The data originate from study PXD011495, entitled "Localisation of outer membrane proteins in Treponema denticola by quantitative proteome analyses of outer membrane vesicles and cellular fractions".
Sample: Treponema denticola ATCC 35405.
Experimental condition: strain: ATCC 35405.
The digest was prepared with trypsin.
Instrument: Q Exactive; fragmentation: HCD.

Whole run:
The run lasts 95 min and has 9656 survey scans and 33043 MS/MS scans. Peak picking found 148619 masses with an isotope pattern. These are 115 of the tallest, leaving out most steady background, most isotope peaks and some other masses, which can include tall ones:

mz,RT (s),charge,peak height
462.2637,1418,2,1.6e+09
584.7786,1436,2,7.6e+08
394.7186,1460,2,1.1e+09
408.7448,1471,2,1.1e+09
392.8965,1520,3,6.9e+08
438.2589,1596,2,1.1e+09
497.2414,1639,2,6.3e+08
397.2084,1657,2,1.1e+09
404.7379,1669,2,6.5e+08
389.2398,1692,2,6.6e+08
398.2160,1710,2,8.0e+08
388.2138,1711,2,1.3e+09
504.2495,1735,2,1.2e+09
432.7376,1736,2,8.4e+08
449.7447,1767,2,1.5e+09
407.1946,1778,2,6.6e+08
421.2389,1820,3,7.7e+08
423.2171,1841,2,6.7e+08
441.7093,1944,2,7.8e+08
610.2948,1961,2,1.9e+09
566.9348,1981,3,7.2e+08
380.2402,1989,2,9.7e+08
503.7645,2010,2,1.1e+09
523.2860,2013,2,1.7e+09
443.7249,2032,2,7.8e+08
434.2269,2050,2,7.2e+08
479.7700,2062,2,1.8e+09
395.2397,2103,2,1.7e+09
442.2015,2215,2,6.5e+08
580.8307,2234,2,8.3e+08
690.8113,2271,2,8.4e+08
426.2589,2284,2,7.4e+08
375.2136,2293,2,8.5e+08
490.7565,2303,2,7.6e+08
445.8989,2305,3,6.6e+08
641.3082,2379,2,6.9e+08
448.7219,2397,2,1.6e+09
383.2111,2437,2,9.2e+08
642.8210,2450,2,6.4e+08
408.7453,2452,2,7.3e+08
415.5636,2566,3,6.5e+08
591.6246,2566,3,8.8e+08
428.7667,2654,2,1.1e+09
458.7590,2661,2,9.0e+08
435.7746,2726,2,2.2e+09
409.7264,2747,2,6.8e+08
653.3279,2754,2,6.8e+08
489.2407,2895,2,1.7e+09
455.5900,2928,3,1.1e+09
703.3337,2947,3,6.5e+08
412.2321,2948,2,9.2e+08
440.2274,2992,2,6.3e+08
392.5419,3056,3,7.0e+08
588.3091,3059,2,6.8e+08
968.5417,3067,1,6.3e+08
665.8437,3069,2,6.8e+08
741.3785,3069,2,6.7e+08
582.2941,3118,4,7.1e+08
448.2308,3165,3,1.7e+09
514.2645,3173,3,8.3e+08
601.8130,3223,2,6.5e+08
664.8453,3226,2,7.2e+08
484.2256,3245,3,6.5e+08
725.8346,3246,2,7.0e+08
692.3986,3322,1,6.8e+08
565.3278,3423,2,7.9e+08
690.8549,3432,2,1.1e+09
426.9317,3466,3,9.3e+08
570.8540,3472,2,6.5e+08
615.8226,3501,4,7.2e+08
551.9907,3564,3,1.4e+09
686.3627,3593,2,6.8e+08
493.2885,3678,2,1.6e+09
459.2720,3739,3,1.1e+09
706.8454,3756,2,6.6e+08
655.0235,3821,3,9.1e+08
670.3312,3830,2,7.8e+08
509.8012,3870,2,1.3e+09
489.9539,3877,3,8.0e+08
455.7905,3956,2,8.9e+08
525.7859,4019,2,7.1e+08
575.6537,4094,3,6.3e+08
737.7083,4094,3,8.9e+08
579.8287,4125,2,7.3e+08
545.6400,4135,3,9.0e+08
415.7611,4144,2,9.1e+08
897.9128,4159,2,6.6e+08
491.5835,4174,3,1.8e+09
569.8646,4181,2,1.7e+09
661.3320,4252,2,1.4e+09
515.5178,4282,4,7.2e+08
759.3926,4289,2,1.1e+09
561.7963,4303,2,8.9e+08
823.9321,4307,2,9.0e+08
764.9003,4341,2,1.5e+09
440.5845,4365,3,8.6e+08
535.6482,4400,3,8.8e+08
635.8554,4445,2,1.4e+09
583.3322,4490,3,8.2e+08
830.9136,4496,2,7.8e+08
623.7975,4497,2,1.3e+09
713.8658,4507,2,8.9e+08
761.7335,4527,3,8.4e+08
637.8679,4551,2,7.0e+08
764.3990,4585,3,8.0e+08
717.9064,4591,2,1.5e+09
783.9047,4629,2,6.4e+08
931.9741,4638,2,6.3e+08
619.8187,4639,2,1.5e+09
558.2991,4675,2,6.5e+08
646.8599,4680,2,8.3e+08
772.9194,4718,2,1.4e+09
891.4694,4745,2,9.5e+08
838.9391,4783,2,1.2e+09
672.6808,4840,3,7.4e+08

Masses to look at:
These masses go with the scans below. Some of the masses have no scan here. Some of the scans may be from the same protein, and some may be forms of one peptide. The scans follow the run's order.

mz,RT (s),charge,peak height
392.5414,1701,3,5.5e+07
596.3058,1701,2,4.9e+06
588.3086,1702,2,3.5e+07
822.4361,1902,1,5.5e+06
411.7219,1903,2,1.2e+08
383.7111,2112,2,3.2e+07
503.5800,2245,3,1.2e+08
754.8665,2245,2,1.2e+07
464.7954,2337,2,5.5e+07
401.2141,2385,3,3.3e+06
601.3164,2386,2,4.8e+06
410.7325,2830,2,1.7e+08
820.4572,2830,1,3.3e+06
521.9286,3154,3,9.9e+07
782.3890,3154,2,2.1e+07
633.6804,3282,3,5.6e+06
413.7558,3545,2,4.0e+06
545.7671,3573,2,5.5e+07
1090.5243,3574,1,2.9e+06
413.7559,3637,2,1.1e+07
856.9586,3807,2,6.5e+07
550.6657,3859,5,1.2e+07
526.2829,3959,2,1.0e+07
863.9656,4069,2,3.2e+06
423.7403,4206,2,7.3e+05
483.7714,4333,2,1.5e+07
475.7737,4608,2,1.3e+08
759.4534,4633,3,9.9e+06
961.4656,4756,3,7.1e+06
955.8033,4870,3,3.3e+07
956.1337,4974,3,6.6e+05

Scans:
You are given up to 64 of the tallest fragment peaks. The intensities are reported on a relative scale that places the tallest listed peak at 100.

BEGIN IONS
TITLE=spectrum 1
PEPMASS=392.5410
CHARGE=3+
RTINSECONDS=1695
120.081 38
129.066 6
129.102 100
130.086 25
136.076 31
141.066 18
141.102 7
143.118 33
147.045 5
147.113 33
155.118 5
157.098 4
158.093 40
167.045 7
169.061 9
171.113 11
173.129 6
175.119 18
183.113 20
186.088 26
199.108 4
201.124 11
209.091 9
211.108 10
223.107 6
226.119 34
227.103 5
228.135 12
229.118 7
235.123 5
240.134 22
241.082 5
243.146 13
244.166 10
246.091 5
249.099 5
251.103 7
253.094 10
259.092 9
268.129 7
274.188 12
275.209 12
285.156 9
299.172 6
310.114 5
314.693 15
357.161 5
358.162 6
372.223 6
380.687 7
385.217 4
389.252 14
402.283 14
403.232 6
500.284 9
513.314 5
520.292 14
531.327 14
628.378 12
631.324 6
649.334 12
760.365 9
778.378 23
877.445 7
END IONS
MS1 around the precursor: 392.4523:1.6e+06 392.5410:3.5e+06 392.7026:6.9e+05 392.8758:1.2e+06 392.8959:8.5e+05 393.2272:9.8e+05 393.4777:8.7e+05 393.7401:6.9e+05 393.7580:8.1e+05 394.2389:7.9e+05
Matched peaks: 129.102 (y1-H2O), 147.113 (y1), 130.086 (y1-NH3), 778.378 (y6), 389.252 (y3), 520.292 (y4), 275.209 (y2), 649.334 (y5), 228.135 (b2), 211.108 (b2-NH3), 760.365 (y6-H2O), 285.156 (int NAV), 380.687 (y6-H2O^2+), 877.445 (y7), 299.172 (b3), 631.324 (y5-H2O), 372.223 (y3-NH3), 358.162 (int VEE)
Likeliest peptide: INAVEEMNKK, probability 99%

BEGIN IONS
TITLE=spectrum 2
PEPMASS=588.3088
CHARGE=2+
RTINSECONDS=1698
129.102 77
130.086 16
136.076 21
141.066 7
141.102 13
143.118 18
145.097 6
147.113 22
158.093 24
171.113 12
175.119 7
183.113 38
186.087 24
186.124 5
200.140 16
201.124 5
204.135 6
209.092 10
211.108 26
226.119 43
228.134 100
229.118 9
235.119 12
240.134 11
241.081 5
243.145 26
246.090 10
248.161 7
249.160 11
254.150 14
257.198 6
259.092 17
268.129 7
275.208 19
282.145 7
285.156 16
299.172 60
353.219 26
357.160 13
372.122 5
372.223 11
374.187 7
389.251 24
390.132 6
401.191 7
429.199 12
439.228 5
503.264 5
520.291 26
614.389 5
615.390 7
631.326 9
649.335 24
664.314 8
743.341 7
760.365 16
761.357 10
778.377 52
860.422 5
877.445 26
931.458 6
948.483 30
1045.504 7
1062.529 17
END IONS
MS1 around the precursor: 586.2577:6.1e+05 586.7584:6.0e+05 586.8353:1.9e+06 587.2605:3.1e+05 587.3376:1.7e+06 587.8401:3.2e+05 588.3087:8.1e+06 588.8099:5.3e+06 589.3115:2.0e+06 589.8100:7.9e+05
Same neutral mass as scan 1, at another charge and at about the same time. The peaks in common include scan 1's b3, y1, y2, y3, y4, y5, y6 and y7.
Matched peaks: 228.134 (b2), 129.102 (y1-H2O), 299.172 (b3), 778.377 (y6), 948.483 (y8), 520.291 (y4), 877.445 (y7), 243.145 (int NK), 211.108 (b2-NH3), 158.093 (int NA-CO), 649.335 (y5), 389.251 (y3), 186.087 (int NA), 147.113 (y1), 275.208 (y2), 143.118 (int AV-CO), 259.092 (int EE), 1062.529 (y9), 760.365 (y6-H2O), 130.086 (y1-NH3), 200.140 (a2), 285.156 (int NAV), 171.113 (int AV), 429.199 (int AVEE), 372.223 (y3-NH3), 246.090 (int MN), 761.357 (y6-NH3), 631.326 (y5-H2O), 229.118 (int VE), 1045.504 (y9-NH3), 282.145 (b3-NH3), 374.187 (int MNK), 257.198 (y2-H2O), 931.458 (y8-NH3), 390.132 (int EEM), 201.124 (int VE-CO), 439.228 (y7^2+), 241.081 (int EE-H2O), 860.422 (y7-NH3), 372.122 (int EEM-H2O), 503.264 (y4-NH3)
Likeliest peptide: INAVEEMNKK, probability 99%

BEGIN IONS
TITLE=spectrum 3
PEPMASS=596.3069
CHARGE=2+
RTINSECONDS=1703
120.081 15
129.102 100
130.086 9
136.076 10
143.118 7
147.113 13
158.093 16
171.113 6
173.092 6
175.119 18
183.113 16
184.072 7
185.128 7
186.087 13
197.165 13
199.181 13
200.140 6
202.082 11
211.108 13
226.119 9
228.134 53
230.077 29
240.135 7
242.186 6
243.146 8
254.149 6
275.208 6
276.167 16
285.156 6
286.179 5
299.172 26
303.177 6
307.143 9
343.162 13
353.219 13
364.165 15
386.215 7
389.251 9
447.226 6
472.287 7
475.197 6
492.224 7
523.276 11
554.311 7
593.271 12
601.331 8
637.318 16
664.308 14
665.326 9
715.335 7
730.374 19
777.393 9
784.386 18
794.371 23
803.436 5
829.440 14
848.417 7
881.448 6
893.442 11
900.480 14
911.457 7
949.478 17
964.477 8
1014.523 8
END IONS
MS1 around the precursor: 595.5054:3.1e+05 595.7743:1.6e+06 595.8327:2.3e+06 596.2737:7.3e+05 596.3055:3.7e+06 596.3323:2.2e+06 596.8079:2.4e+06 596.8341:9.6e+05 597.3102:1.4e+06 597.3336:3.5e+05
Against scan 2, this peptide measures about 16.00 Da heavier. The peaks in common include scan 2's b2, b3, y1, y2 and y3. Shifted by that mass, divided by the ion's charge: that scan's y5 to 665.326, y6 to 794.371, y7 to 893.442, y7^2+ to 447.226, y8 to 964.477.
Matched peaks: 129.102 (y1-H2O), 228.134 (b2), 299.172 (b3), 794.371 (y6), 730.374 (y6-CH4SO), 900.480 (y8-CH4SO), 829.440 (y7-CH4SO), 147.113 (y1), 211.108 (b2-NH3), 893.442 (y7), 389.251 (y3), 130.086 (y1-NH3), 665.326 (y5), 601.331 (y5-CH4SO), 1014.523 (y9-CH4SO), 964.477 (y8), 472.287 (y4-CH4SO), 200.140 (a2), 447.226 (y7^2+), 275.208 (y2), 285.156 (int NAV)
Likeliest peptide: INAVEEM[+15.9949]NKK, probability 99%
Likely interfering peptide: KITAIATQGC[+57.0215]K/2 at m/z 595.83, with 242.186 (b2), 307.143 (y2), 364.165 (y3), 492.224 (y4), 593.271 (y5), 664.308 (y6), 777.393 (y7), 949.478 (y9)

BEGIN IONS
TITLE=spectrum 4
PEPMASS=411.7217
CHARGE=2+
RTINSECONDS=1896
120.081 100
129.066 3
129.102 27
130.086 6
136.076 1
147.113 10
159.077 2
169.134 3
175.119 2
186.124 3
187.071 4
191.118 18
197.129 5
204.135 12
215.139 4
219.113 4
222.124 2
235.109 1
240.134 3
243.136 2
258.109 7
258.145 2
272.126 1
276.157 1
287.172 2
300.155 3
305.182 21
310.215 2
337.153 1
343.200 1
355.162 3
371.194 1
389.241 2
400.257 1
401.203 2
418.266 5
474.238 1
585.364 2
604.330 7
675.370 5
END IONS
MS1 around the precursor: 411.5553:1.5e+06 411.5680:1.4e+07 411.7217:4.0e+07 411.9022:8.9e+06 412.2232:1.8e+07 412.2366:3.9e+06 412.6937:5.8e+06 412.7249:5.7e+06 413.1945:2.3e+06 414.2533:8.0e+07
Matched peaks: 120.081 (imm F), 129.102 (y1-H2O), 305.182 (y3), 191.118 (a2), 204.135 (y2), 147.113 (y1), 604.330 (y6), 258.109 (int AGE), 130.086 (y1-NH3), 197.129 (int IT-H2O), 675.370 (y7), 418.266 (y4), 219.113 (b2), 187.071 (int GE), 215.139 (int IT), 129.066 (int AG), 300.155 (int GEI), 186.124 (y2-H2O), 287.172 (y3-H2O), 159.077 (int TG), 401.203 (int GEIT), 243.136 (int EI), 400.257 (y4-H2O), 371.194 (int AGEI)
Likeliest peptide: FAGEITGK, probability 99%

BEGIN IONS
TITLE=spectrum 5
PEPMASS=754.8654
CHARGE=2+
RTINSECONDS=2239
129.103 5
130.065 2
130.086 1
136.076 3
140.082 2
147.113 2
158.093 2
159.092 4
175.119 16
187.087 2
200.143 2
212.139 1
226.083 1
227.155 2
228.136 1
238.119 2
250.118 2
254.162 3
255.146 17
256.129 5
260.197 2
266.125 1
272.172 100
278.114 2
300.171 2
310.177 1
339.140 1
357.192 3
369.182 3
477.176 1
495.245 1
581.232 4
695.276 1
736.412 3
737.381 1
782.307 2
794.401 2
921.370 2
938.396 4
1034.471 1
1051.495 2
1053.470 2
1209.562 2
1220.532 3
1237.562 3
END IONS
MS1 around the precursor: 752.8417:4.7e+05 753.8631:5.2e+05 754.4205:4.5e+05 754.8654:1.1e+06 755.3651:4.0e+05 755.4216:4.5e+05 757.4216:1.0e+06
Matched peaks: 272.172 (y2), 255.146 (y2-NH3), 175.119 (y1), 159.092 (imm W), 1237.562 (b11), 357.192 (b3), 254.162 (y2-H2O), 1220.532 (b11-NH3), 1209.562 (y11), 300.171 (b2), 1053.470 (y9), 1051.495 (b9), 158.093 (y1-NH3), 794.401 (b7), 1034.471 (b9-NH3), 266.125 (int HQ), 339.140 (int SNH)
Likeliest peptide: WIGVSNHQEADPR, probability 99%

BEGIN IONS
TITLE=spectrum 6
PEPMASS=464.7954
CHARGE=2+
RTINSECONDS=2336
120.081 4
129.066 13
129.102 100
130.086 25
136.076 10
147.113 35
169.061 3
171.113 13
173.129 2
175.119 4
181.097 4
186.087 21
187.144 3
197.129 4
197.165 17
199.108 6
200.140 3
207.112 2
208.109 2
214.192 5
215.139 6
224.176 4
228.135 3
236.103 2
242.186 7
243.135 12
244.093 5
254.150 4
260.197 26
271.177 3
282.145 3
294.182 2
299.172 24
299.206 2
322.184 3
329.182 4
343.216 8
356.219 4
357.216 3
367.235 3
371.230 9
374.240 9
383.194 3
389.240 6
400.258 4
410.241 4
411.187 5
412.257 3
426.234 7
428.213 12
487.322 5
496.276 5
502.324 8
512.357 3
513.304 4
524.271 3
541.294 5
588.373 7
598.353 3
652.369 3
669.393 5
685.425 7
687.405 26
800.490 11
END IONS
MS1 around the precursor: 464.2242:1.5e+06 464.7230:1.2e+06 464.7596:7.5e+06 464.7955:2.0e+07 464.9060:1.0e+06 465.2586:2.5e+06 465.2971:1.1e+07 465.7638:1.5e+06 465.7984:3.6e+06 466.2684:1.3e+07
Matched peaks: 129.102 (y1-H2O), 147.113 (y1), 260.197 (y2), 687.405 (y6), 130.086 (y1-NH3), 299.172 (int IGQ), 428.213 (int GQLE), 800.490 (y7), 371.230 (y3-H2O), 502.324 (y4), 242.186 (b2), 389.240 (y3), 669.393 (b6), 214.192 (a2), 410.241 (b4-NH3), 356.219 (int LEL), 224.176 (b2-H2O), 412.257 (int IGQL), 652.369 (b6-NH3), 299.206 (b3)
Likeliest peptide: KIGQLELK, probability 99%

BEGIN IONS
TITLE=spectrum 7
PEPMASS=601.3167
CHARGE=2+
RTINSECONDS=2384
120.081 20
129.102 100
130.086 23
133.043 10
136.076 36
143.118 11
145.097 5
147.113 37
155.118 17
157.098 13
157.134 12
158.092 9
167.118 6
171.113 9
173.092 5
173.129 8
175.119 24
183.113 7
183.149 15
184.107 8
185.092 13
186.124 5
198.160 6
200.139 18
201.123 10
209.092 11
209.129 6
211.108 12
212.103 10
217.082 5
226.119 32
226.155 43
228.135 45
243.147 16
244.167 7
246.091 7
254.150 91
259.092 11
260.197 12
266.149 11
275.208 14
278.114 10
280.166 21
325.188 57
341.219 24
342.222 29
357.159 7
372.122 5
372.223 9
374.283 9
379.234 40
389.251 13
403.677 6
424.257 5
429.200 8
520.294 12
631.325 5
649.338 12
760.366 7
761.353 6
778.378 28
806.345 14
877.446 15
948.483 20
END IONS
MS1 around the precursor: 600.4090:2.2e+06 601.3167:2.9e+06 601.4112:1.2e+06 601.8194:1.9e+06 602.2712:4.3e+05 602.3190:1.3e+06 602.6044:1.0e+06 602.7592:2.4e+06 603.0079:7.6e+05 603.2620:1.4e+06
Compared with scan 2, the neutral mass is about 26.02 Da heavier. The peaks in common include scan 2's y1, y2, y3, y4, y5, y6, y7 and y8. Moved by the same mass: scan 2's b2 to 254.150, b3 to 325.188.
Matched peaks: 129.102 (y1-H2O), 254.150 (b2), 325.188 (b3), 226.155 (a2), 147.113 (y1), 778.378 (y6), 130.086 (y1-NH3), 948.483 (y8), 877.446 (y7), 275.208 (y2), 389.251 (y3), 649.338 (y5), 520.294 (y4), 372.223 (y3-NH3), 429.200 (int AVEE), 760.366 (y6-H2O), 761.353 (y6-NH3), 424.257 (b4), 631.325 (y5-H2O)
Likeliest peptide: [+26.0157]-INAVEEMNKK, probability 90%

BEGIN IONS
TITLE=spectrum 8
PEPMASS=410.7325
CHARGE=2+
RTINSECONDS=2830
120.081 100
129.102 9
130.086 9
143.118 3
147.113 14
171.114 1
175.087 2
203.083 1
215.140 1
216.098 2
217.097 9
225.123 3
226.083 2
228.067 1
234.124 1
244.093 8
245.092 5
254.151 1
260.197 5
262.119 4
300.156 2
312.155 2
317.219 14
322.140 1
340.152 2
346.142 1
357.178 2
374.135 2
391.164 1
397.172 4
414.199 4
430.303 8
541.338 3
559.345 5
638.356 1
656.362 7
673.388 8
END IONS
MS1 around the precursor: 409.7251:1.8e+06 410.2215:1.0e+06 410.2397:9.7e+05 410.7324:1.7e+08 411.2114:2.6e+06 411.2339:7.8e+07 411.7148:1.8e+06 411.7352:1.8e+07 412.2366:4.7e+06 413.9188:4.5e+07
Matched peaks: 120.081 (imm F), 147.113 (y1), 317.219 (y3), 129.102 (y1-H2O), 130.086 (y1-NH3), 673.388 (y6), 430.303 (y4), 244.093 (int NE), 656.362 (y6-NH3), 559.345 (y5), 245.092 (b2-NH3), 260.197 (y2), 414.199 (int NELG), 262.119 (b2), 143.118 (int LG-CO), 541.338 (y5-H2O), 357.178 (int NEL), 300.156 (int ELG), 216.098 (int NE-CO), 374.135 (b3-NH3), 226.083 (int NE-H2O), 234.124 (a2), 171.114 (int LG), 391.164 (b3)
Likeliest peptide: FNELGLK, probability 99%

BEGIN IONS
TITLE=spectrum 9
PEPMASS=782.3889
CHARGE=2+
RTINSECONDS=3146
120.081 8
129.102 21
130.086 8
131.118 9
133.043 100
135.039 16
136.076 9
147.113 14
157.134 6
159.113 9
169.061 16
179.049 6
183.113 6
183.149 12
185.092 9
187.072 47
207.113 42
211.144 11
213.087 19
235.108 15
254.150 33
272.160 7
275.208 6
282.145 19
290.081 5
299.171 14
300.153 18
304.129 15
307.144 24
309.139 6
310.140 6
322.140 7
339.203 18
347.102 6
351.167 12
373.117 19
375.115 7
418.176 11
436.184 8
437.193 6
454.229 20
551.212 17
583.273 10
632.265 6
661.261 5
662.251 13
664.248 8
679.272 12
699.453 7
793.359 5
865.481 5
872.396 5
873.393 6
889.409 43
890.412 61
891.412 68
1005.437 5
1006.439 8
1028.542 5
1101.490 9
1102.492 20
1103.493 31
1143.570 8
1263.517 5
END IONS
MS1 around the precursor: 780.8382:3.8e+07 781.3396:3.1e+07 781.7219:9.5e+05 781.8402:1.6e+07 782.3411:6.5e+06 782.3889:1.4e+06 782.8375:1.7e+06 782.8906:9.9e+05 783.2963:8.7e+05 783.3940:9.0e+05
Matched peaks: 207.113 (a2), 129.102 (y1-H2O), 235.108 (b2), 304.129 (b3-H2O), 147.113 (y1), 136.076 (imm Y), 130.086 (y1-NH3), 1143.570 (y9), 120.081 (imm F), 322.140 (b3), 275.208 (y2), 865.481 (y7), 1028.542 (y8)
Likeliest peptide: SFSVDYYEQGIKK, probability 90%
Likely interfering peptide: EGIC[+57.0215]PDPLQDEC[+57.0215]K/2 at m/z 780.84, with 187.072 (b2), 300.153 (b3), 307.144 (y2), 436.184 (y3), 551.212 (y4), 679.272 (y5), 889.409 (y7), 1101.490 (y9)

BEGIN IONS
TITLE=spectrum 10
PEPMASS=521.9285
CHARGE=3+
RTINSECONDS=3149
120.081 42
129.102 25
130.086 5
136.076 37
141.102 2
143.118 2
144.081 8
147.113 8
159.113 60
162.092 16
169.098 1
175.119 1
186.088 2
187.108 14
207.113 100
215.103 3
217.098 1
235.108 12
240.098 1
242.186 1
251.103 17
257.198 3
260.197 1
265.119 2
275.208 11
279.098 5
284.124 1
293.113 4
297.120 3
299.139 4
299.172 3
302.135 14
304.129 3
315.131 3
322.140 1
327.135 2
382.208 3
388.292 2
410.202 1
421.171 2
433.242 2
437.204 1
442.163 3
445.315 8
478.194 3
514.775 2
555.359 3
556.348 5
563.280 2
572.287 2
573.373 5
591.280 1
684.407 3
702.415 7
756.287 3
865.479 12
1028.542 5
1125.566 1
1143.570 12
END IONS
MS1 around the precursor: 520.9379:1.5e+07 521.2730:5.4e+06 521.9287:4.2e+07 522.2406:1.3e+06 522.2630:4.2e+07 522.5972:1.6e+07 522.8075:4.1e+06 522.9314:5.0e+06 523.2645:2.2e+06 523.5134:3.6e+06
The same neutral mass as scan 9, in a different charge state and at about the same time. Recurring here: scan 9's b2, b3, y1, y2, y7, y8 and y9.
Matched peaks: 207.113 (a2), 159.113 (int SV-CO), 120.081 (imm F), 136.076 (imm Y), 129.102 (y1-H2O), 251.103 (int DY-CO), 187.108 (int SV), 302.135 (int SVD), 865.479 (y7), 235.108 (b2), 1143.570 (y9), 275.208 (y2), 445.315 (y4), 147.113 (y1), 702.415 (y6), 130.086 (y1-NH3), 1028.542 (y8), 556.348 (y5-NH3), 279.098 (int DY), 573.373 (y5), 299.139 (int YY-CO), 293.113 (int YE), 684.407 (y6-H2O), 304.129 (b3-H2O), 215.103 (int VD), 299.172 (int QGI), 297.120 (int EQG-H2O), 315.131 (int EQG), 478.194 (int YEQG), 442.163 (int DYY), 257.198 (y2-H2O), 572.287 (y9^2+), 421.171 (int YEQ), 514.775 (y8^2+), 433.242 (y7^2+), 388.292 (y3), 265.119 (int YE-CO), 186.088 (int QG), 563.280 (y9-H2O^2+), 327.135 (int YY), 322.140 (b3), 1125.566 (y9-H2O), 169.098 (int SV-H2O), 217.098 (b2-H2O), 242.186 (int IK), 284.124 (int SVD-H2O)
Likeliest peptide: SFSVDYYEQGIKK, probability 99%

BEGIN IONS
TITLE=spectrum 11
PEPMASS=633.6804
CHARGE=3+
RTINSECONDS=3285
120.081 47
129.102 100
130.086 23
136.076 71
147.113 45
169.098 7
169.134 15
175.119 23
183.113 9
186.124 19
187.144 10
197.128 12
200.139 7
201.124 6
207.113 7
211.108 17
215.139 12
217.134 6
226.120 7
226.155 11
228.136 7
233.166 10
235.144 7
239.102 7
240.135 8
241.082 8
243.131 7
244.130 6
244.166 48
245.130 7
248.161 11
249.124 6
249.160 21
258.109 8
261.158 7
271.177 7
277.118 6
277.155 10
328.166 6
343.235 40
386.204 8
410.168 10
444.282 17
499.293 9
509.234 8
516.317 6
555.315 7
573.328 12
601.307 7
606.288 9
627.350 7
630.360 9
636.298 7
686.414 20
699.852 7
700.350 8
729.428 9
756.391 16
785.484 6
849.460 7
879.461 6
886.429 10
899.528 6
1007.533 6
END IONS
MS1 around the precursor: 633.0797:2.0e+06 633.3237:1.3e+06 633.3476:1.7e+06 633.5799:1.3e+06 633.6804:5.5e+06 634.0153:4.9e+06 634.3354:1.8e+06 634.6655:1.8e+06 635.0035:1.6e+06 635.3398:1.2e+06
Matched peaks: 129.102 (y1-H2O), 147.113 (y1), 343.235 (y3), 130.086 (y1-NH3), 686.414 (y6), 186.124 (b2), 444.282 (y4), 573.328 (y5), 886.429 (b9), 627.350 (p-H2O^3+), 555.315 (y5-H2O), 169.098 (b2-NH3), 785.484 (y7), 899.528 (y8)
Likeliest peptide: GKTIEGGENLNVIETPVK selected as M+1, probability 99%

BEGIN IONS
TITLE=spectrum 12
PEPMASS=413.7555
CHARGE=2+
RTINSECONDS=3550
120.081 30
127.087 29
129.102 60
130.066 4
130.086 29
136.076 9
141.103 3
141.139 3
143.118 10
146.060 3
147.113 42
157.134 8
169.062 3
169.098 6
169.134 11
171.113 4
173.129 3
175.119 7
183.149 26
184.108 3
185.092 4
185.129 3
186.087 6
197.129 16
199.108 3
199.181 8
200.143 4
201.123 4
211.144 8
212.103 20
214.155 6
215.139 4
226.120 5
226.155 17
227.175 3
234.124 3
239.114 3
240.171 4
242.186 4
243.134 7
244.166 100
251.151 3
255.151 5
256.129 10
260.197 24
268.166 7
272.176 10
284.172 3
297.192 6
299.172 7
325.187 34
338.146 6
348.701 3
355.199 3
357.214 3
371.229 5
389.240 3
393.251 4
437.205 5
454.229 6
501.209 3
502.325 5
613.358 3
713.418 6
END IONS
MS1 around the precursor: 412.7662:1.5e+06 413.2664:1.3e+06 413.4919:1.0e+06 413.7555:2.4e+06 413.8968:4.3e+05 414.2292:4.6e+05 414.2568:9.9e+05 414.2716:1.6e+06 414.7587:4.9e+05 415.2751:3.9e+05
Matched peaks: none made
Likeliest peptide: no reliable match

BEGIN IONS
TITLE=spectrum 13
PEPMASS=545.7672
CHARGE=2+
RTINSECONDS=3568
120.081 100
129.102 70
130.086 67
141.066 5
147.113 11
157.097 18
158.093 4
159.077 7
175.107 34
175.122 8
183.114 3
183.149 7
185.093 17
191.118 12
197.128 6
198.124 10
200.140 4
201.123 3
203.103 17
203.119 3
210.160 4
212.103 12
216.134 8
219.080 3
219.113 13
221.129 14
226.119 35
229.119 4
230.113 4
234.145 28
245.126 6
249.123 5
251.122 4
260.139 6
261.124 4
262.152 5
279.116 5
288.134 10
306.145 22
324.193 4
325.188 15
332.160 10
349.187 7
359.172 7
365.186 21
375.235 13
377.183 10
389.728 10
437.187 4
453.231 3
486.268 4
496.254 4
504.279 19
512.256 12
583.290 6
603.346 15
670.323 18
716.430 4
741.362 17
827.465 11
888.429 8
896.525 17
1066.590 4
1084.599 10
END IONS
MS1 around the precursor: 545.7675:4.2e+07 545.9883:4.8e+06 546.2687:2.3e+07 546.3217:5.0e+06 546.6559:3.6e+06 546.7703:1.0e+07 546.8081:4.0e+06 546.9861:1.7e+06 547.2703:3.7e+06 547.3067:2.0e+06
Matched peaks: 120.081 (imm F), 129.102 (y1-H2O), 130.086 (y1-NH3), 175.107 (a2), 234.145 (y2), 306.145 (int FAS), 365.186 (y3), 670.323 (y6), 741.362 (y7), 185.093 (b2-H2O), 203.103 (b2), 221.129 (int TF-CO), 219.113 (int FA), 512.256 (y4), 191.118 (int FA-CO), 212.103 (int ASA-H2O), 147.113 (y1), 288.134 (int FAS-H2O), 377.183 (int FASA), 332.160 (b3-H2O), 888.429 (y8), 216.134 (y2-H2O), 159.077 (int AS), 583.290 (y5), 279.116 (int FM), 141.066 (int AS-H2O), 249.123 (int TF), 230.113 (int ASA), 251.122 (int FM-CO), 437.187 (int SAFM), 219.080 (int MS)
Likeliest peptide: TTFASAFMSK, probability 99%

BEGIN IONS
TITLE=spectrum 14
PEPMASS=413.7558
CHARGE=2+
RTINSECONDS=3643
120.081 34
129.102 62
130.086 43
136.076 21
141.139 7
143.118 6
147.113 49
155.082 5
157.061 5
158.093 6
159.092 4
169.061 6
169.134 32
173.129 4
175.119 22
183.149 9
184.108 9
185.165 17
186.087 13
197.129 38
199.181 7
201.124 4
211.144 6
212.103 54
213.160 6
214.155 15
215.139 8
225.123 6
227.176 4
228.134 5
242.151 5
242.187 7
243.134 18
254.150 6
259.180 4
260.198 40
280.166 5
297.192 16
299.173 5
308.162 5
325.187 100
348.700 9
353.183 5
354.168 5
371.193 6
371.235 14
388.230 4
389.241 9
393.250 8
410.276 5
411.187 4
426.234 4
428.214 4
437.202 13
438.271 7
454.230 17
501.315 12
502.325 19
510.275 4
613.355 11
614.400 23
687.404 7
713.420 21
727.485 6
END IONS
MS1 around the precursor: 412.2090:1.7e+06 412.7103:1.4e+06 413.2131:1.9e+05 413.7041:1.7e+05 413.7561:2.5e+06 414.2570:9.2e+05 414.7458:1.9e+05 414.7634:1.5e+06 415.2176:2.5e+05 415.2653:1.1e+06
Compared with scan 6, the neutral mass is about 102.08 Da lighter. Shared peaks include that scan's y1, y2, y3, y4 and y6. Moved by the same mass: scan 6's b3 to 197.129 (b2 here).
Matched peaks: 325.187 (b3), 129.102 (y1-H2O), 147.113 (y1), 130.086 (y1-NH3), 260.198 (y2), 197.129 (b2), 169.134 (a2), 502.325 (y4), 243.134 (int LE), 297.192 (a3), 214.155 (int QL-CO), 186.087 (int GQ), 613.355 (y5-NH3), 389.241 (y3), 215.139 (int LE-CO), 242.187 (y2-H2O), 438.271 (b4), 687.404 (y6), 158.093 (int GQ-CO), 225.123 (int LE-H2O), 371.193 (int QLE), 299.173 (int GQL), 242.151 (int QL), 308.162 (b3-NH3), 410.276 (a4), 353.183 (int QLE-H2O), 428.214 (int GQLE)
Likeliest peptide: [+26.0157]-IGQLELK, probability 90%

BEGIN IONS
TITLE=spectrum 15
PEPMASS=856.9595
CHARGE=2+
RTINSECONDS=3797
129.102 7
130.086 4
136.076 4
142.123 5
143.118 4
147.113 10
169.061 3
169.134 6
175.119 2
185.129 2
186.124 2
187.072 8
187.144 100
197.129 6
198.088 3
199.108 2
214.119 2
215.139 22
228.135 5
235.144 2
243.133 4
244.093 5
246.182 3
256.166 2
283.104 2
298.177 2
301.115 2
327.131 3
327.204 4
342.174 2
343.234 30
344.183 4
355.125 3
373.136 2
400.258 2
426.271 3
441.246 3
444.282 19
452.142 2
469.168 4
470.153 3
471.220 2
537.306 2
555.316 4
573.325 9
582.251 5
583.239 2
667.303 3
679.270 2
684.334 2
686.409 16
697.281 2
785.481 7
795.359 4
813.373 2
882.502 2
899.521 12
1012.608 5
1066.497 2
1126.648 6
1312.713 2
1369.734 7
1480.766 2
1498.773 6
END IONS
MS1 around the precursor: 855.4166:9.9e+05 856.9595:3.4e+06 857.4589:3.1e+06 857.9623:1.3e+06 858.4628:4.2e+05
Matched peaks: 187.144 (a2), 343.234 (y3), 215.139 (b2), 444.282 (y4), 686.409 (y6), 899.521 (y8), 147.113 (y1), 573.325 (y5), 187.072 (int EG), 1369.734 (y13), 129.102 (y1-H2O), 785.481 (y7), 1498.773 (y14), 197.129 (b2-H2O), 1126.648 (y10), 1012.608 (y9), 244.093 (int EN), 228.135 (int NL), 243.133 (int IE), 327.204 (int LNV), 555.316 (y5-H2O), 344.183 (b3), 130.086 (y1-NH3), 246.182 (y2), 441.246 (int NLNV), 169.061 (int EG-H2O), 426.271 (y4-H2O), 301.115 (int GEN), 214.119 (int NV), 373.136 (int EGGE), 471.220 (int ENLN), 1312.713 (y12), 283.104 (int GEN-H2O), 882.502 (y8-NH3), 1480.766 (y14-H2O), 298.177 (int TPV), 186.124 (int NV-CO), 199.108 (int TP)
Likeliest peptide: TIEGGENLNVIETPVK, probability 99%

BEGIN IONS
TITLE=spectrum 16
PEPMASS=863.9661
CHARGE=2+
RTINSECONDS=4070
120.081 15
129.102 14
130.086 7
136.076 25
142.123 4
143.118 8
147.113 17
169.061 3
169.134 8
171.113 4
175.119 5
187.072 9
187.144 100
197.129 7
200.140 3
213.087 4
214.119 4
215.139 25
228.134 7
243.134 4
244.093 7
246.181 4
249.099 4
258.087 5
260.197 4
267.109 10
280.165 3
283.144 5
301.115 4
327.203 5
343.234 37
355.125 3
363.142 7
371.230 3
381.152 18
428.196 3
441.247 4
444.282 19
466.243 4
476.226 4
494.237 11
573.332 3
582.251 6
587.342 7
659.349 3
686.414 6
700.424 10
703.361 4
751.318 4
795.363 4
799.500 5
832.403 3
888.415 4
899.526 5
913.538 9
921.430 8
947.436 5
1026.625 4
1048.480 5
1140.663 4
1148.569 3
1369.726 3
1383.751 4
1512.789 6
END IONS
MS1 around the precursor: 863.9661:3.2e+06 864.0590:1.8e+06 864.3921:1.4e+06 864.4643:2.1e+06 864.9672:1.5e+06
Against scan 15, this peptide measures about 14.01 Da heavier. The peaks in common include that scan's b2, y1, y2, y3 and y4. Shifted by that mass: scan 15's y5 to 587.342, y6 to 700.424, y7 to 799.500, y8 to 913.538, y9 to 1026.625.
Matched peaks: 187.144 (a2), 343.234 (y3), 215.139 (b2), 444.282 (y4), 147.113 (y1), 129.102 (y1-H2O), 700.424 (y6), 913.538 (y8), 187.072 (int EG), 197.129 (b2-H2O), 244.093 (int EN), 130.086 (y1-NH3), 587.342 (y5), 228.134 (int NL), 1512.789 (y14), 327.203 (int LNV), 799.500 (y7), 243.134 (int IE), 1383.751 (y13), 246.181 (y2), 1140.663 (y10), 214.119 (int NV), 1026.625 (y9), 301.115 (int GEN), 441.247 (int NLNV), 200.140 (int NL-CO), 169.061 (int EG-H2O)
Likeliest peptide: TIEGGENLNVIE[+14.0157]TPVK, probability 90%

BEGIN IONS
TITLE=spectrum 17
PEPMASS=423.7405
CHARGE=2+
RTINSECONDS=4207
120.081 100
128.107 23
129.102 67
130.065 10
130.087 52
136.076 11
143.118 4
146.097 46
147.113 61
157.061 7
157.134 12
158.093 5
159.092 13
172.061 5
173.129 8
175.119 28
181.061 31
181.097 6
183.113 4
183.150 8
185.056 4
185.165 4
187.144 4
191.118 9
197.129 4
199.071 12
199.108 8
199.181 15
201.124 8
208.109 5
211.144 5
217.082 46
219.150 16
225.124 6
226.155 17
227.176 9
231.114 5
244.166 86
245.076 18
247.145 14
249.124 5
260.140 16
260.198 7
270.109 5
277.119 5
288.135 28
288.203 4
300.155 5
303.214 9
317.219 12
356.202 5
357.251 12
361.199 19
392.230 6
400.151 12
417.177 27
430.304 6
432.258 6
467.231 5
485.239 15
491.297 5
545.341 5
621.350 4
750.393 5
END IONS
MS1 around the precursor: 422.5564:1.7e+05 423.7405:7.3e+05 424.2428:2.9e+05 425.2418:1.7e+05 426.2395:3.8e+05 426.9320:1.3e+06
Compared with scan 8, the neutral mass is about 26.02 Da heavier. The peaks in common include scan 8's y1, y2, y3 and y4. Shifted by that mass: scan 8's b2 to 288.135, b3 to 417.177.
Matched peaks: 120.081 (imm F), 129.102 (y1-H2O), 147.113 (y1), 130.087 (y1-NH3), 146.097 (a1), 288.135 (b2), 417.177 (b3), 260.140 (a2), 317.219 (y3), 400.151 (b3-NH3), 260.198 (y2), 430.304 (y4), 300.155 (int ELG)
Likeliest peptide: [+26.0157]-FNELGLK, probability 90%

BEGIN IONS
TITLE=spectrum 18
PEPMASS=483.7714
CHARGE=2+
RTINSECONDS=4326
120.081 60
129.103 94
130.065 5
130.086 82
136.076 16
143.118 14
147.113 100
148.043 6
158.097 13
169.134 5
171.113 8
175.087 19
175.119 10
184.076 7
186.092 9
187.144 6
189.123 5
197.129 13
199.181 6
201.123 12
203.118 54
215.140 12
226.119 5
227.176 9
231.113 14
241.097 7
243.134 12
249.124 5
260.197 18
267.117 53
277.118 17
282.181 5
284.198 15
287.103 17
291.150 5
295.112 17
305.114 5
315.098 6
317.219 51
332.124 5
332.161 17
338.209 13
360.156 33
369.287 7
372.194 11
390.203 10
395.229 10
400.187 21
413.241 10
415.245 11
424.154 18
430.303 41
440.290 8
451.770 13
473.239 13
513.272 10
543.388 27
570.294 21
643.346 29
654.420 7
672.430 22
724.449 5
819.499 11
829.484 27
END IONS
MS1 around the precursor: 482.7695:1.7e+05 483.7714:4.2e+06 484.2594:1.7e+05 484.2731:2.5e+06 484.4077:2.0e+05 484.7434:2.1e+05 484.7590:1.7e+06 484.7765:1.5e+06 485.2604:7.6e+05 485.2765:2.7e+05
Matched peaks: 147.113 (y1), 129.103 (y1-H2O), 130.086 (y1-NH3), 120.081 (imm F), 267.117 (a2), 317.219 (y3), 430.303 (y4), 360.156 (b3-CH4SO), 643.346 (b6-CH4SO), 543.388 (y5), 672.430 (y6), 260.197 (y2), 424.154 (b3), 295.112 (b2), 277.118 (int FE), 284.198 (int ILG), 231.113 (b2-CH4SO), 143.118 (int LG-CO), 473.239 (b4-CH4SO), 451.770 (p-CH4SO^2+), 215.140 (int EI-CO), 243.134 (int EI), 372.194 (int FEI-H2O), 819.499 (y7), 413.241 (int EILG), 390.203 (int FEI), 227.176 (int IL), 171.113 (int LG), 654.420 (y6-H2O), 199.181 (int IL-CO), 249.124 (int FE-CO)
Likeliest peptide: M[+15.9949]FEILGIK, probability 99%

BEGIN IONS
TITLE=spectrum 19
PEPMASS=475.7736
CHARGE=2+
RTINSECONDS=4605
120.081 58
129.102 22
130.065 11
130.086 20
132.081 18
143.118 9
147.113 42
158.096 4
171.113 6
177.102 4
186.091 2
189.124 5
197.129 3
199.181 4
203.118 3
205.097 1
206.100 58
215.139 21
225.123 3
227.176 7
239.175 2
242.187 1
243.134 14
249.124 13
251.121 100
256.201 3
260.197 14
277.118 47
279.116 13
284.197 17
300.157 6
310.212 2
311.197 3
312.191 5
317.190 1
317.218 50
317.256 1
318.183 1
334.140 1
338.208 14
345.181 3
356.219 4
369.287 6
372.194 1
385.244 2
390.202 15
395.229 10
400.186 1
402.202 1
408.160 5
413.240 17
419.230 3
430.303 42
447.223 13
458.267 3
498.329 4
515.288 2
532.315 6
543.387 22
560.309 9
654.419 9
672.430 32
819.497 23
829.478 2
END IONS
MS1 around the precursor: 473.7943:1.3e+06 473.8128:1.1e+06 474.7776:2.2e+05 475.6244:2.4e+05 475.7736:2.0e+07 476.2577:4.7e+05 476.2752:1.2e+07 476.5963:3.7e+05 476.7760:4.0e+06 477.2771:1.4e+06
Against scan 18, this peptide measures about 16.00 Da lighter. The peaks in common include scan 18's y1, y2, y3, y4, y5, y6 and y7. Shifted by that mass: scan 18's b2 to 279.116, b3 to 408.160.
Matched peaks: 251.121 (a2), 120.081 (imm F), 317.218 (y3), 277.118 (int FE), 147.113 (y1), 430.303 (y4), 672.430 (y6), 819.497 (y7), 129.102 (y1-H2O), 543.387 (y5), 215.139 (int EI-CO), 130.086 (y1-NH3), 284.197 (int ILG), 413.240 (int EILG), 390.202 (int FEI), 260.197 (y2), 243.134 (int EI), 338.208 (int EIL-H2O), 279.116 (b2), 249.124 (int FE-CO), 654.419 (y6-H2O), 143.118 (int LG-CO), 227.176 (int IL), 171.113 (int LG), 408.160 (b3), 199.181 (int IL-CO), 356.219 (int EIL), 225.123 (int EI-H2O), 242.187 (y2-H2O), 372.194 (int FEI-H2O)
Likeliest peptide: MFEILGIK, probability 99%

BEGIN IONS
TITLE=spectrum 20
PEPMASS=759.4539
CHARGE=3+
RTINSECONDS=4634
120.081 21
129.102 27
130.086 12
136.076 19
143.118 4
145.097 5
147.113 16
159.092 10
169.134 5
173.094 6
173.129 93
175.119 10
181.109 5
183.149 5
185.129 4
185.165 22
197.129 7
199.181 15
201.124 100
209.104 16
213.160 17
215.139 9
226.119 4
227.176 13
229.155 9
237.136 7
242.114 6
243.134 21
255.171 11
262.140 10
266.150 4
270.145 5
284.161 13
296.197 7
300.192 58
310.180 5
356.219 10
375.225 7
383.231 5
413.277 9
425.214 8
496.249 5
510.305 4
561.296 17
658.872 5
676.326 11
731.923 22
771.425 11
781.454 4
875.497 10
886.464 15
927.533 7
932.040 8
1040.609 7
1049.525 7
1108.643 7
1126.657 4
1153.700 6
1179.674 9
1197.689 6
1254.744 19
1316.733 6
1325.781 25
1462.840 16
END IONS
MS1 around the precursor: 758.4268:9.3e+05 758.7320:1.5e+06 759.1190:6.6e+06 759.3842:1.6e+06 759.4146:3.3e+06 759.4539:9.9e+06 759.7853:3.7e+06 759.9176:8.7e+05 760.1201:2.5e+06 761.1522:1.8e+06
Matched peaks: 201.124 (b2), 173.129 (a2), 300.192 (b3), 129.102 (y1-H2O), 1325.781 (y12), 185.165 (int LV-CO), 731.923 (y13^2+), 243.134 (int EL), 1254.744 (y11), 213.160 (int LV), 209.104 (int HA), 147.113 (y1), 1462.840 (y13), 199.181 (int IL-CO), 227.176 (int IL), 130.086 (y1-NH3), 771.425 (y7), 262.140 (y2), 875.497 (y16^2+), 215.139 (int TL), 413.277 (b4), 932.040 (y17^2+), 425.214 (int STVH), 375.225 (y3), 237.136 (int VH), 1040.609 (y9), 927.533 (y8), 197.129 (int TL-H2O), 1153.700 (y10), 173.094 (int AT), 145.097 (int AT-CO), 181.109 (int HA-CO), 781.454 (y14^2+)
Likeliest peptide: SLVILSTVHATLLRPIGELDK selected as M+1, probability 99%

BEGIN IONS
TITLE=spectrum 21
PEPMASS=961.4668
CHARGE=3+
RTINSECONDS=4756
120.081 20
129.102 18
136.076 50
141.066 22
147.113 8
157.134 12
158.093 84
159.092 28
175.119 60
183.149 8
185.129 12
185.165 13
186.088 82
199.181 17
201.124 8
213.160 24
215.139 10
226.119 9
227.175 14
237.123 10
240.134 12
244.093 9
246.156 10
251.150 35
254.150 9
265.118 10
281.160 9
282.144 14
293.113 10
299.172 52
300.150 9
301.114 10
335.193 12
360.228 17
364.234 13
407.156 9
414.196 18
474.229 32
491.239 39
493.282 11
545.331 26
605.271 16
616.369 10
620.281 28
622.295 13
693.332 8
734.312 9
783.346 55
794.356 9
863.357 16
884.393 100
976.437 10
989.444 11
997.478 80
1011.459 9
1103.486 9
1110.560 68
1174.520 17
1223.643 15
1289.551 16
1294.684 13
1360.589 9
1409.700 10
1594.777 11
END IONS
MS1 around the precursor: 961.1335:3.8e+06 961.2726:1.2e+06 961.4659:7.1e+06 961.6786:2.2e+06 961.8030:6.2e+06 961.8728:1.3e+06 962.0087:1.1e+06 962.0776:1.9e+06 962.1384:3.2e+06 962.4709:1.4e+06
Matched peaks: 884.393 (y7), 158.093 (a2), 186.088 (b2), 997.478 (y8), 1110.560 (y9), 175.119 (y1), 783.346 (y6), 299.172 (b3), 136.076 (imm Y), 491.239 (y4), 251.150 (int LH), 620.281 (y5), 414.196 (b4), 199.181 (int IL-CO), 1174.520 (b10), 1223.643 (y10), 227.175 (int IL), 282.144 (b3-NH3), 1294.684 (y11), 157.134 (int AL-CO), 185.129 (int AL), 1594.777 (y14), 265.118 (int TY), 215.139 (int LT), 301.114 (int NAD), 237.123 (int TY-CO), 293.113 (int YE), 1409.700 (y12), 246.156 (y2), 281.160 (b3-H2O), 1103.486 (b9), 244.093 (int EN), 407.156 (int YEN), 794.356 (b14^2+)
Likeliest peptide: NALDYEM[+15.9949]LHALNADAILLTYENMAR selected as M+1, probability 95%

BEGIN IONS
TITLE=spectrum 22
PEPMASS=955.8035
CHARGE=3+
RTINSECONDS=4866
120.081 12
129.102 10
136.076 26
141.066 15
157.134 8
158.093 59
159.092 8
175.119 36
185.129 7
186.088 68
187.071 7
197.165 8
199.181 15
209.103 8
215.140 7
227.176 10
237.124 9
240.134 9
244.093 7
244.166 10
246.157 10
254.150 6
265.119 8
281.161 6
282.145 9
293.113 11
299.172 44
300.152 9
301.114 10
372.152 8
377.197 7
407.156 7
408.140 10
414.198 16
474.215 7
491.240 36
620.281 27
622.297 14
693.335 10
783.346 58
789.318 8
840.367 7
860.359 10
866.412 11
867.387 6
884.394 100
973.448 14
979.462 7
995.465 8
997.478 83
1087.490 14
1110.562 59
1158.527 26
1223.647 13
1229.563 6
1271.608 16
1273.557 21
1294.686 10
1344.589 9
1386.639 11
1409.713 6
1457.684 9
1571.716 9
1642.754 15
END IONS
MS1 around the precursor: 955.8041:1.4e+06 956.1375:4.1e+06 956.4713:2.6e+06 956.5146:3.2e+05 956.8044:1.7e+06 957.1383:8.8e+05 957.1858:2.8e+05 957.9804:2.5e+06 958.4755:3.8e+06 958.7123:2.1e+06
Matched peaks: 884.394 (y7), 997.478 (y8), 186.088 (b2), 158.093 (a2), 1110.562 (y9), 783.346 (y6), 299.172 (b3), 175.119 (y1), 491.240 (y4), 620.281 (y5), 136.076 (imm Y), 1158.527 (b10), 1271.608 (b11), 414.198 (b4), 1642.754 (b15), 199.181 (int IL-CO), 1087.490 (b9), 1223.647 (y10), 293.113 (int YE), 1294.686 (y11), 246.157 (y2), 227.176 (int IL), 408.140 (int DYE), 693.335 (b12^2+), 301.114 (int NAD), 282.145 (b3-NH3), 1571.716 (b14), 237.124 (int TY-CO), 157.134 (int AL-CO), 265.119 (int TY), 209.103 (int HA), 372.152 (int NADA), 185.129 (int AL), 474.215 (y4-NH3), 979.462 (y8-H2O), 377.197 (y3), 215.140 (int LT), 407.156 (int YEN), 187.071 (int AD), 244.093 (int EN), 281.161 (b3-H2O), 1409.713 (y12)
Likeliest peptide: NALDYEMLHALNADAILLTYENMAR, probability 99%

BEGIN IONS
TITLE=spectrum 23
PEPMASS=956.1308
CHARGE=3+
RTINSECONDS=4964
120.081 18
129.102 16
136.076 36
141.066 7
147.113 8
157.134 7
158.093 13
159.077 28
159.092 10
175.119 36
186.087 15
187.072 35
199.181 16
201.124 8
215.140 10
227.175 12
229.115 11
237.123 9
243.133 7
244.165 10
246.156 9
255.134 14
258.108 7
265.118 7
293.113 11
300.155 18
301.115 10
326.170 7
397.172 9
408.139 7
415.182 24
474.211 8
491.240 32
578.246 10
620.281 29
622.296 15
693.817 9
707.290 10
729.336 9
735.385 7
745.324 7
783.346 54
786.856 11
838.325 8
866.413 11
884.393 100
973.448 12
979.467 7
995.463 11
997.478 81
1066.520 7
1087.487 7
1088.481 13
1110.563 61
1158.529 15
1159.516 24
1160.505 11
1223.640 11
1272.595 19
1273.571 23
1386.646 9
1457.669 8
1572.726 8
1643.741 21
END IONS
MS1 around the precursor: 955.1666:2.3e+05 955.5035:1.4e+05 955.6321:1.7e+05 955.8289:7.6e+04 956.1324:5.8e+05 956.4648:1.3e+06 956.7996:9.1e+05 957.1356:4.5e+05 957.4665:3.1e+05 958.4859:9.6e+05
Relative to scan 22, the neutral mass is about 0.98 Da heavier. Recurring here: scan 22's y2, y4, y5, y6, y7, y8, y9 and y10. Moved by the same mass: that scan's b2 to 187.072, b3 to 300.155, b4 to 415.182, b9 to 1088.481, b10 to 1159.516.
Matched peaks: 884.393 (y7), 997.478 (y8), 1110.563 (y9), 783.346 (y6), 136.076 (imm Y), 175.119 (y1), 187.072 (b2), 491.240 (y4), 620.281 (y5), 159.077 (a2), 415.182 (b4), 1159.516 (b10), 1643.741 (b15), 1272.595 (b11), 300.155 (b3), 199.181 (int IL-CO), 186.087 (int NA), 158.093 (y1-NH3), 1088.481 (b9), 227.175 (int IL), 293.113 (int YE), 786.856 (b14^2+), 1223.640 (y10), 578.246 (b5), 215.140 (int LT), 301.115 (int NAD), 707.290 (b6), 693.817 (b12^2+), 246.156 (y2), 729.336 (b13^2+), 237.123 (int TY-CO), 397.172 (b4-H2O), 1386.646 (b12), 1457.669 (b13), 474.211 (y4-NH3), 838.325 (b7), 979.467 (y8-H2O), 265.118 (int TY), 408.139 (int DYE), 258.108 (int ADA)
Likeliest peptide: N[+0.9840]ALDYEMLHALNADAILLTYENMAR, probability 98%

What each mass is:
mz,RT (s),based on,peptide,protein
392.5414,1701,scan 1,INAVEEMNKK,"Iron compound ABC transporter, periplasmic iron compound-binding protein, putative (Q73PP9)"
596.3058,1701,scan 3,INAVEEM[+15.9949]NKK,"Iron compound ABC transporter, periplasmic iron compound-binding protein, putative (Q73PP9)"
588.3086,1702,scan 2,INAVEEMNKK,"Iron compound ABC transporter, periplasmic iron compound-binding protein, putative (Q73PP9)"
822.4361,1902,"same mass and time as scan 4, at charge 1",FAGEITGK,"Iron compound ABC transporter, periplasmic iron compound-binding protein, putative (Q73PP9)"
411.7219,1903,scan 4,FAGEITGK,"Iron compound ABC transporter, periplasmic iron compound-binding protein, putative (Q73PP9)"
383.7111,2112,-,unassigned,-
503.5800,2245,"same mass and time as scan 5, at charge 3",WIGVSNHQEADPR,"Iron compound ABC transporter, periplasmic iron compound-binding protein, putative (Q73PP9)"
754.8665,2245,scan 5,WIGVSNHQEADPR,"Iron compound ABC transporter, periplasmic iron compound-binding protein, putative (Q73PP9)"
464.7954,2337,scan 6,KIGQLELK,"Iron compound ABC transporter, periplasmic iron compound-binding protein, putative (Q73PP9)"
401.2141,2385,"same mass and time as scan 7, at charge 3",[+26.0157]-INAVEEMNKK,"Iron compound ABC transporter, periplasmic iron compound-binding protein, putative (Q73PP9)"
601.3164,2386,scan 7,[+26.0157]-INAVEEMNKK,"Iron compound ABC transporter, periplasmic iron compound-binding protein, putative (Q73PP9)"
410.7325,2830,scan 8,FNELGLK,"Iron compound ABC transporter, periplasmic iron compound-binding protein, putative (Q73PP9)"
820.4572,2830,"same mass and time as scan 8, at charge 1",FNELGLK,"Iron compound ABC transporter, periplasmic iron compound-binding protein, putative (Q73PP9)"
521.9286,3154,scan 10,SFSVDYYEQGIKK,"Iron compound ABC transporter, periplasmic iron compound-binding protein, putative (Q73PP9)"
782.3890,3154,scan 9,SFSVDYYEQGIKK,"Iron compound ABC transporter, periplasmic iron compound-binding protein, putative (Q73PP9)"
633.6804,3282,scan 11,GKTIEGGENLNVIETPVK selected as M+1,"Iron compound ABC transporter, periplasmic iron compound-binding protein, putative (Q73PP9)"
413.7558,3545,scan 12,unassigned,-
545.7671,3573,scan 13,TTFASAFMSK,"Iron compound ABC transporter, periplasmic iron compound-binding protein, putative (Q73PP9)"
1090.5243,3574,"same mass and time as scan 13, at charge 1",TTFASAFMSK,"Iron compound ABC transporter, periplasmic iron compound-binding protein, putative (Q73PP9)"
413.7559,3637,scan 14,[+26.0157]-IGQLELK,"Iron compound ABC transporter, periplasmic iron compound-binding protein, putative (Q73PP9)"
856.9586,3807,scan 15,TIEGGENLNVIETPVK,"Iron compound ABC transporter, periplasmic iron compound-binding protein, putative (Q73PP9)"
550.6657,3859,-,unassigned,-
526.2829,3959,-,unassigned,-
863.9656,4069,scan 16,TIEGGENLNVIE[+14.0157]TPVK,"Iron compound ABC transporter, periplasmic iron compound-binding protein, putative (Q73PP9)"
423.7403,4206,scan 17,[+26.0157]-FNELGLK,"Iron compound ABC transporter, periplasmic iron compound-binding protein, putative (Q73PP9)"
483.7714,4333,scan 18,M[+15.9949]FEILGIK,"Iron compound ABC transporter, periplasmic iron compound-binding protein, putative (Q73PP9)"
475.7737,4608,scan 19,MFEILGIK,"Iron compound ABC transporter, periplasmic iron compound-binding protein, putative (Q73PP9)"
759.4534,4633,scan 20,SLVILSTVHATLLRPIGELDK selected as M+1,"Iron compound ABC transporter, periplasmic iron compound-binding protein, putative (Q73PP9)"
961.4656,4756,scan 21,NALDYEM[+15.9949]LHALNADAILLTYENMAR selected as M+1,"Iron compound ABC transporter, periplasmic iron compound-binding protein, putative (Q73PP9)"
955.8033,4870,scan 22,NALDYEMLHALNADAILLTYENMAR,"Iron compound ABC transporter, periplasmic iron compound-binding protein, putative (Q73PP9)"
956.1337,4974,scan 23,N[+0.9840]ALDYEMLHALNADAILLTYENMAR,"Iron compound ABC transporter, periplasmic iron compound-binding protein, putative (Q73PP9)"

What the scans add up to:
- Scans 1, 2, 3, 4, 5, 6, 7, 8, 9, 10, 11, 13, 14, 15, 16, 17, 18, 19, 20, 21, 22 and 23: 13 peptides of Iron compound ABC transporter, periplasmic iron compound-binding protein, putative (TDE_0748, Q73PP9). These scans cover residues 36-43, 47-59, 74-112, 144-168, 176-195, 203-210, 225-234, 239-248 and 263-270 of its 385 residues.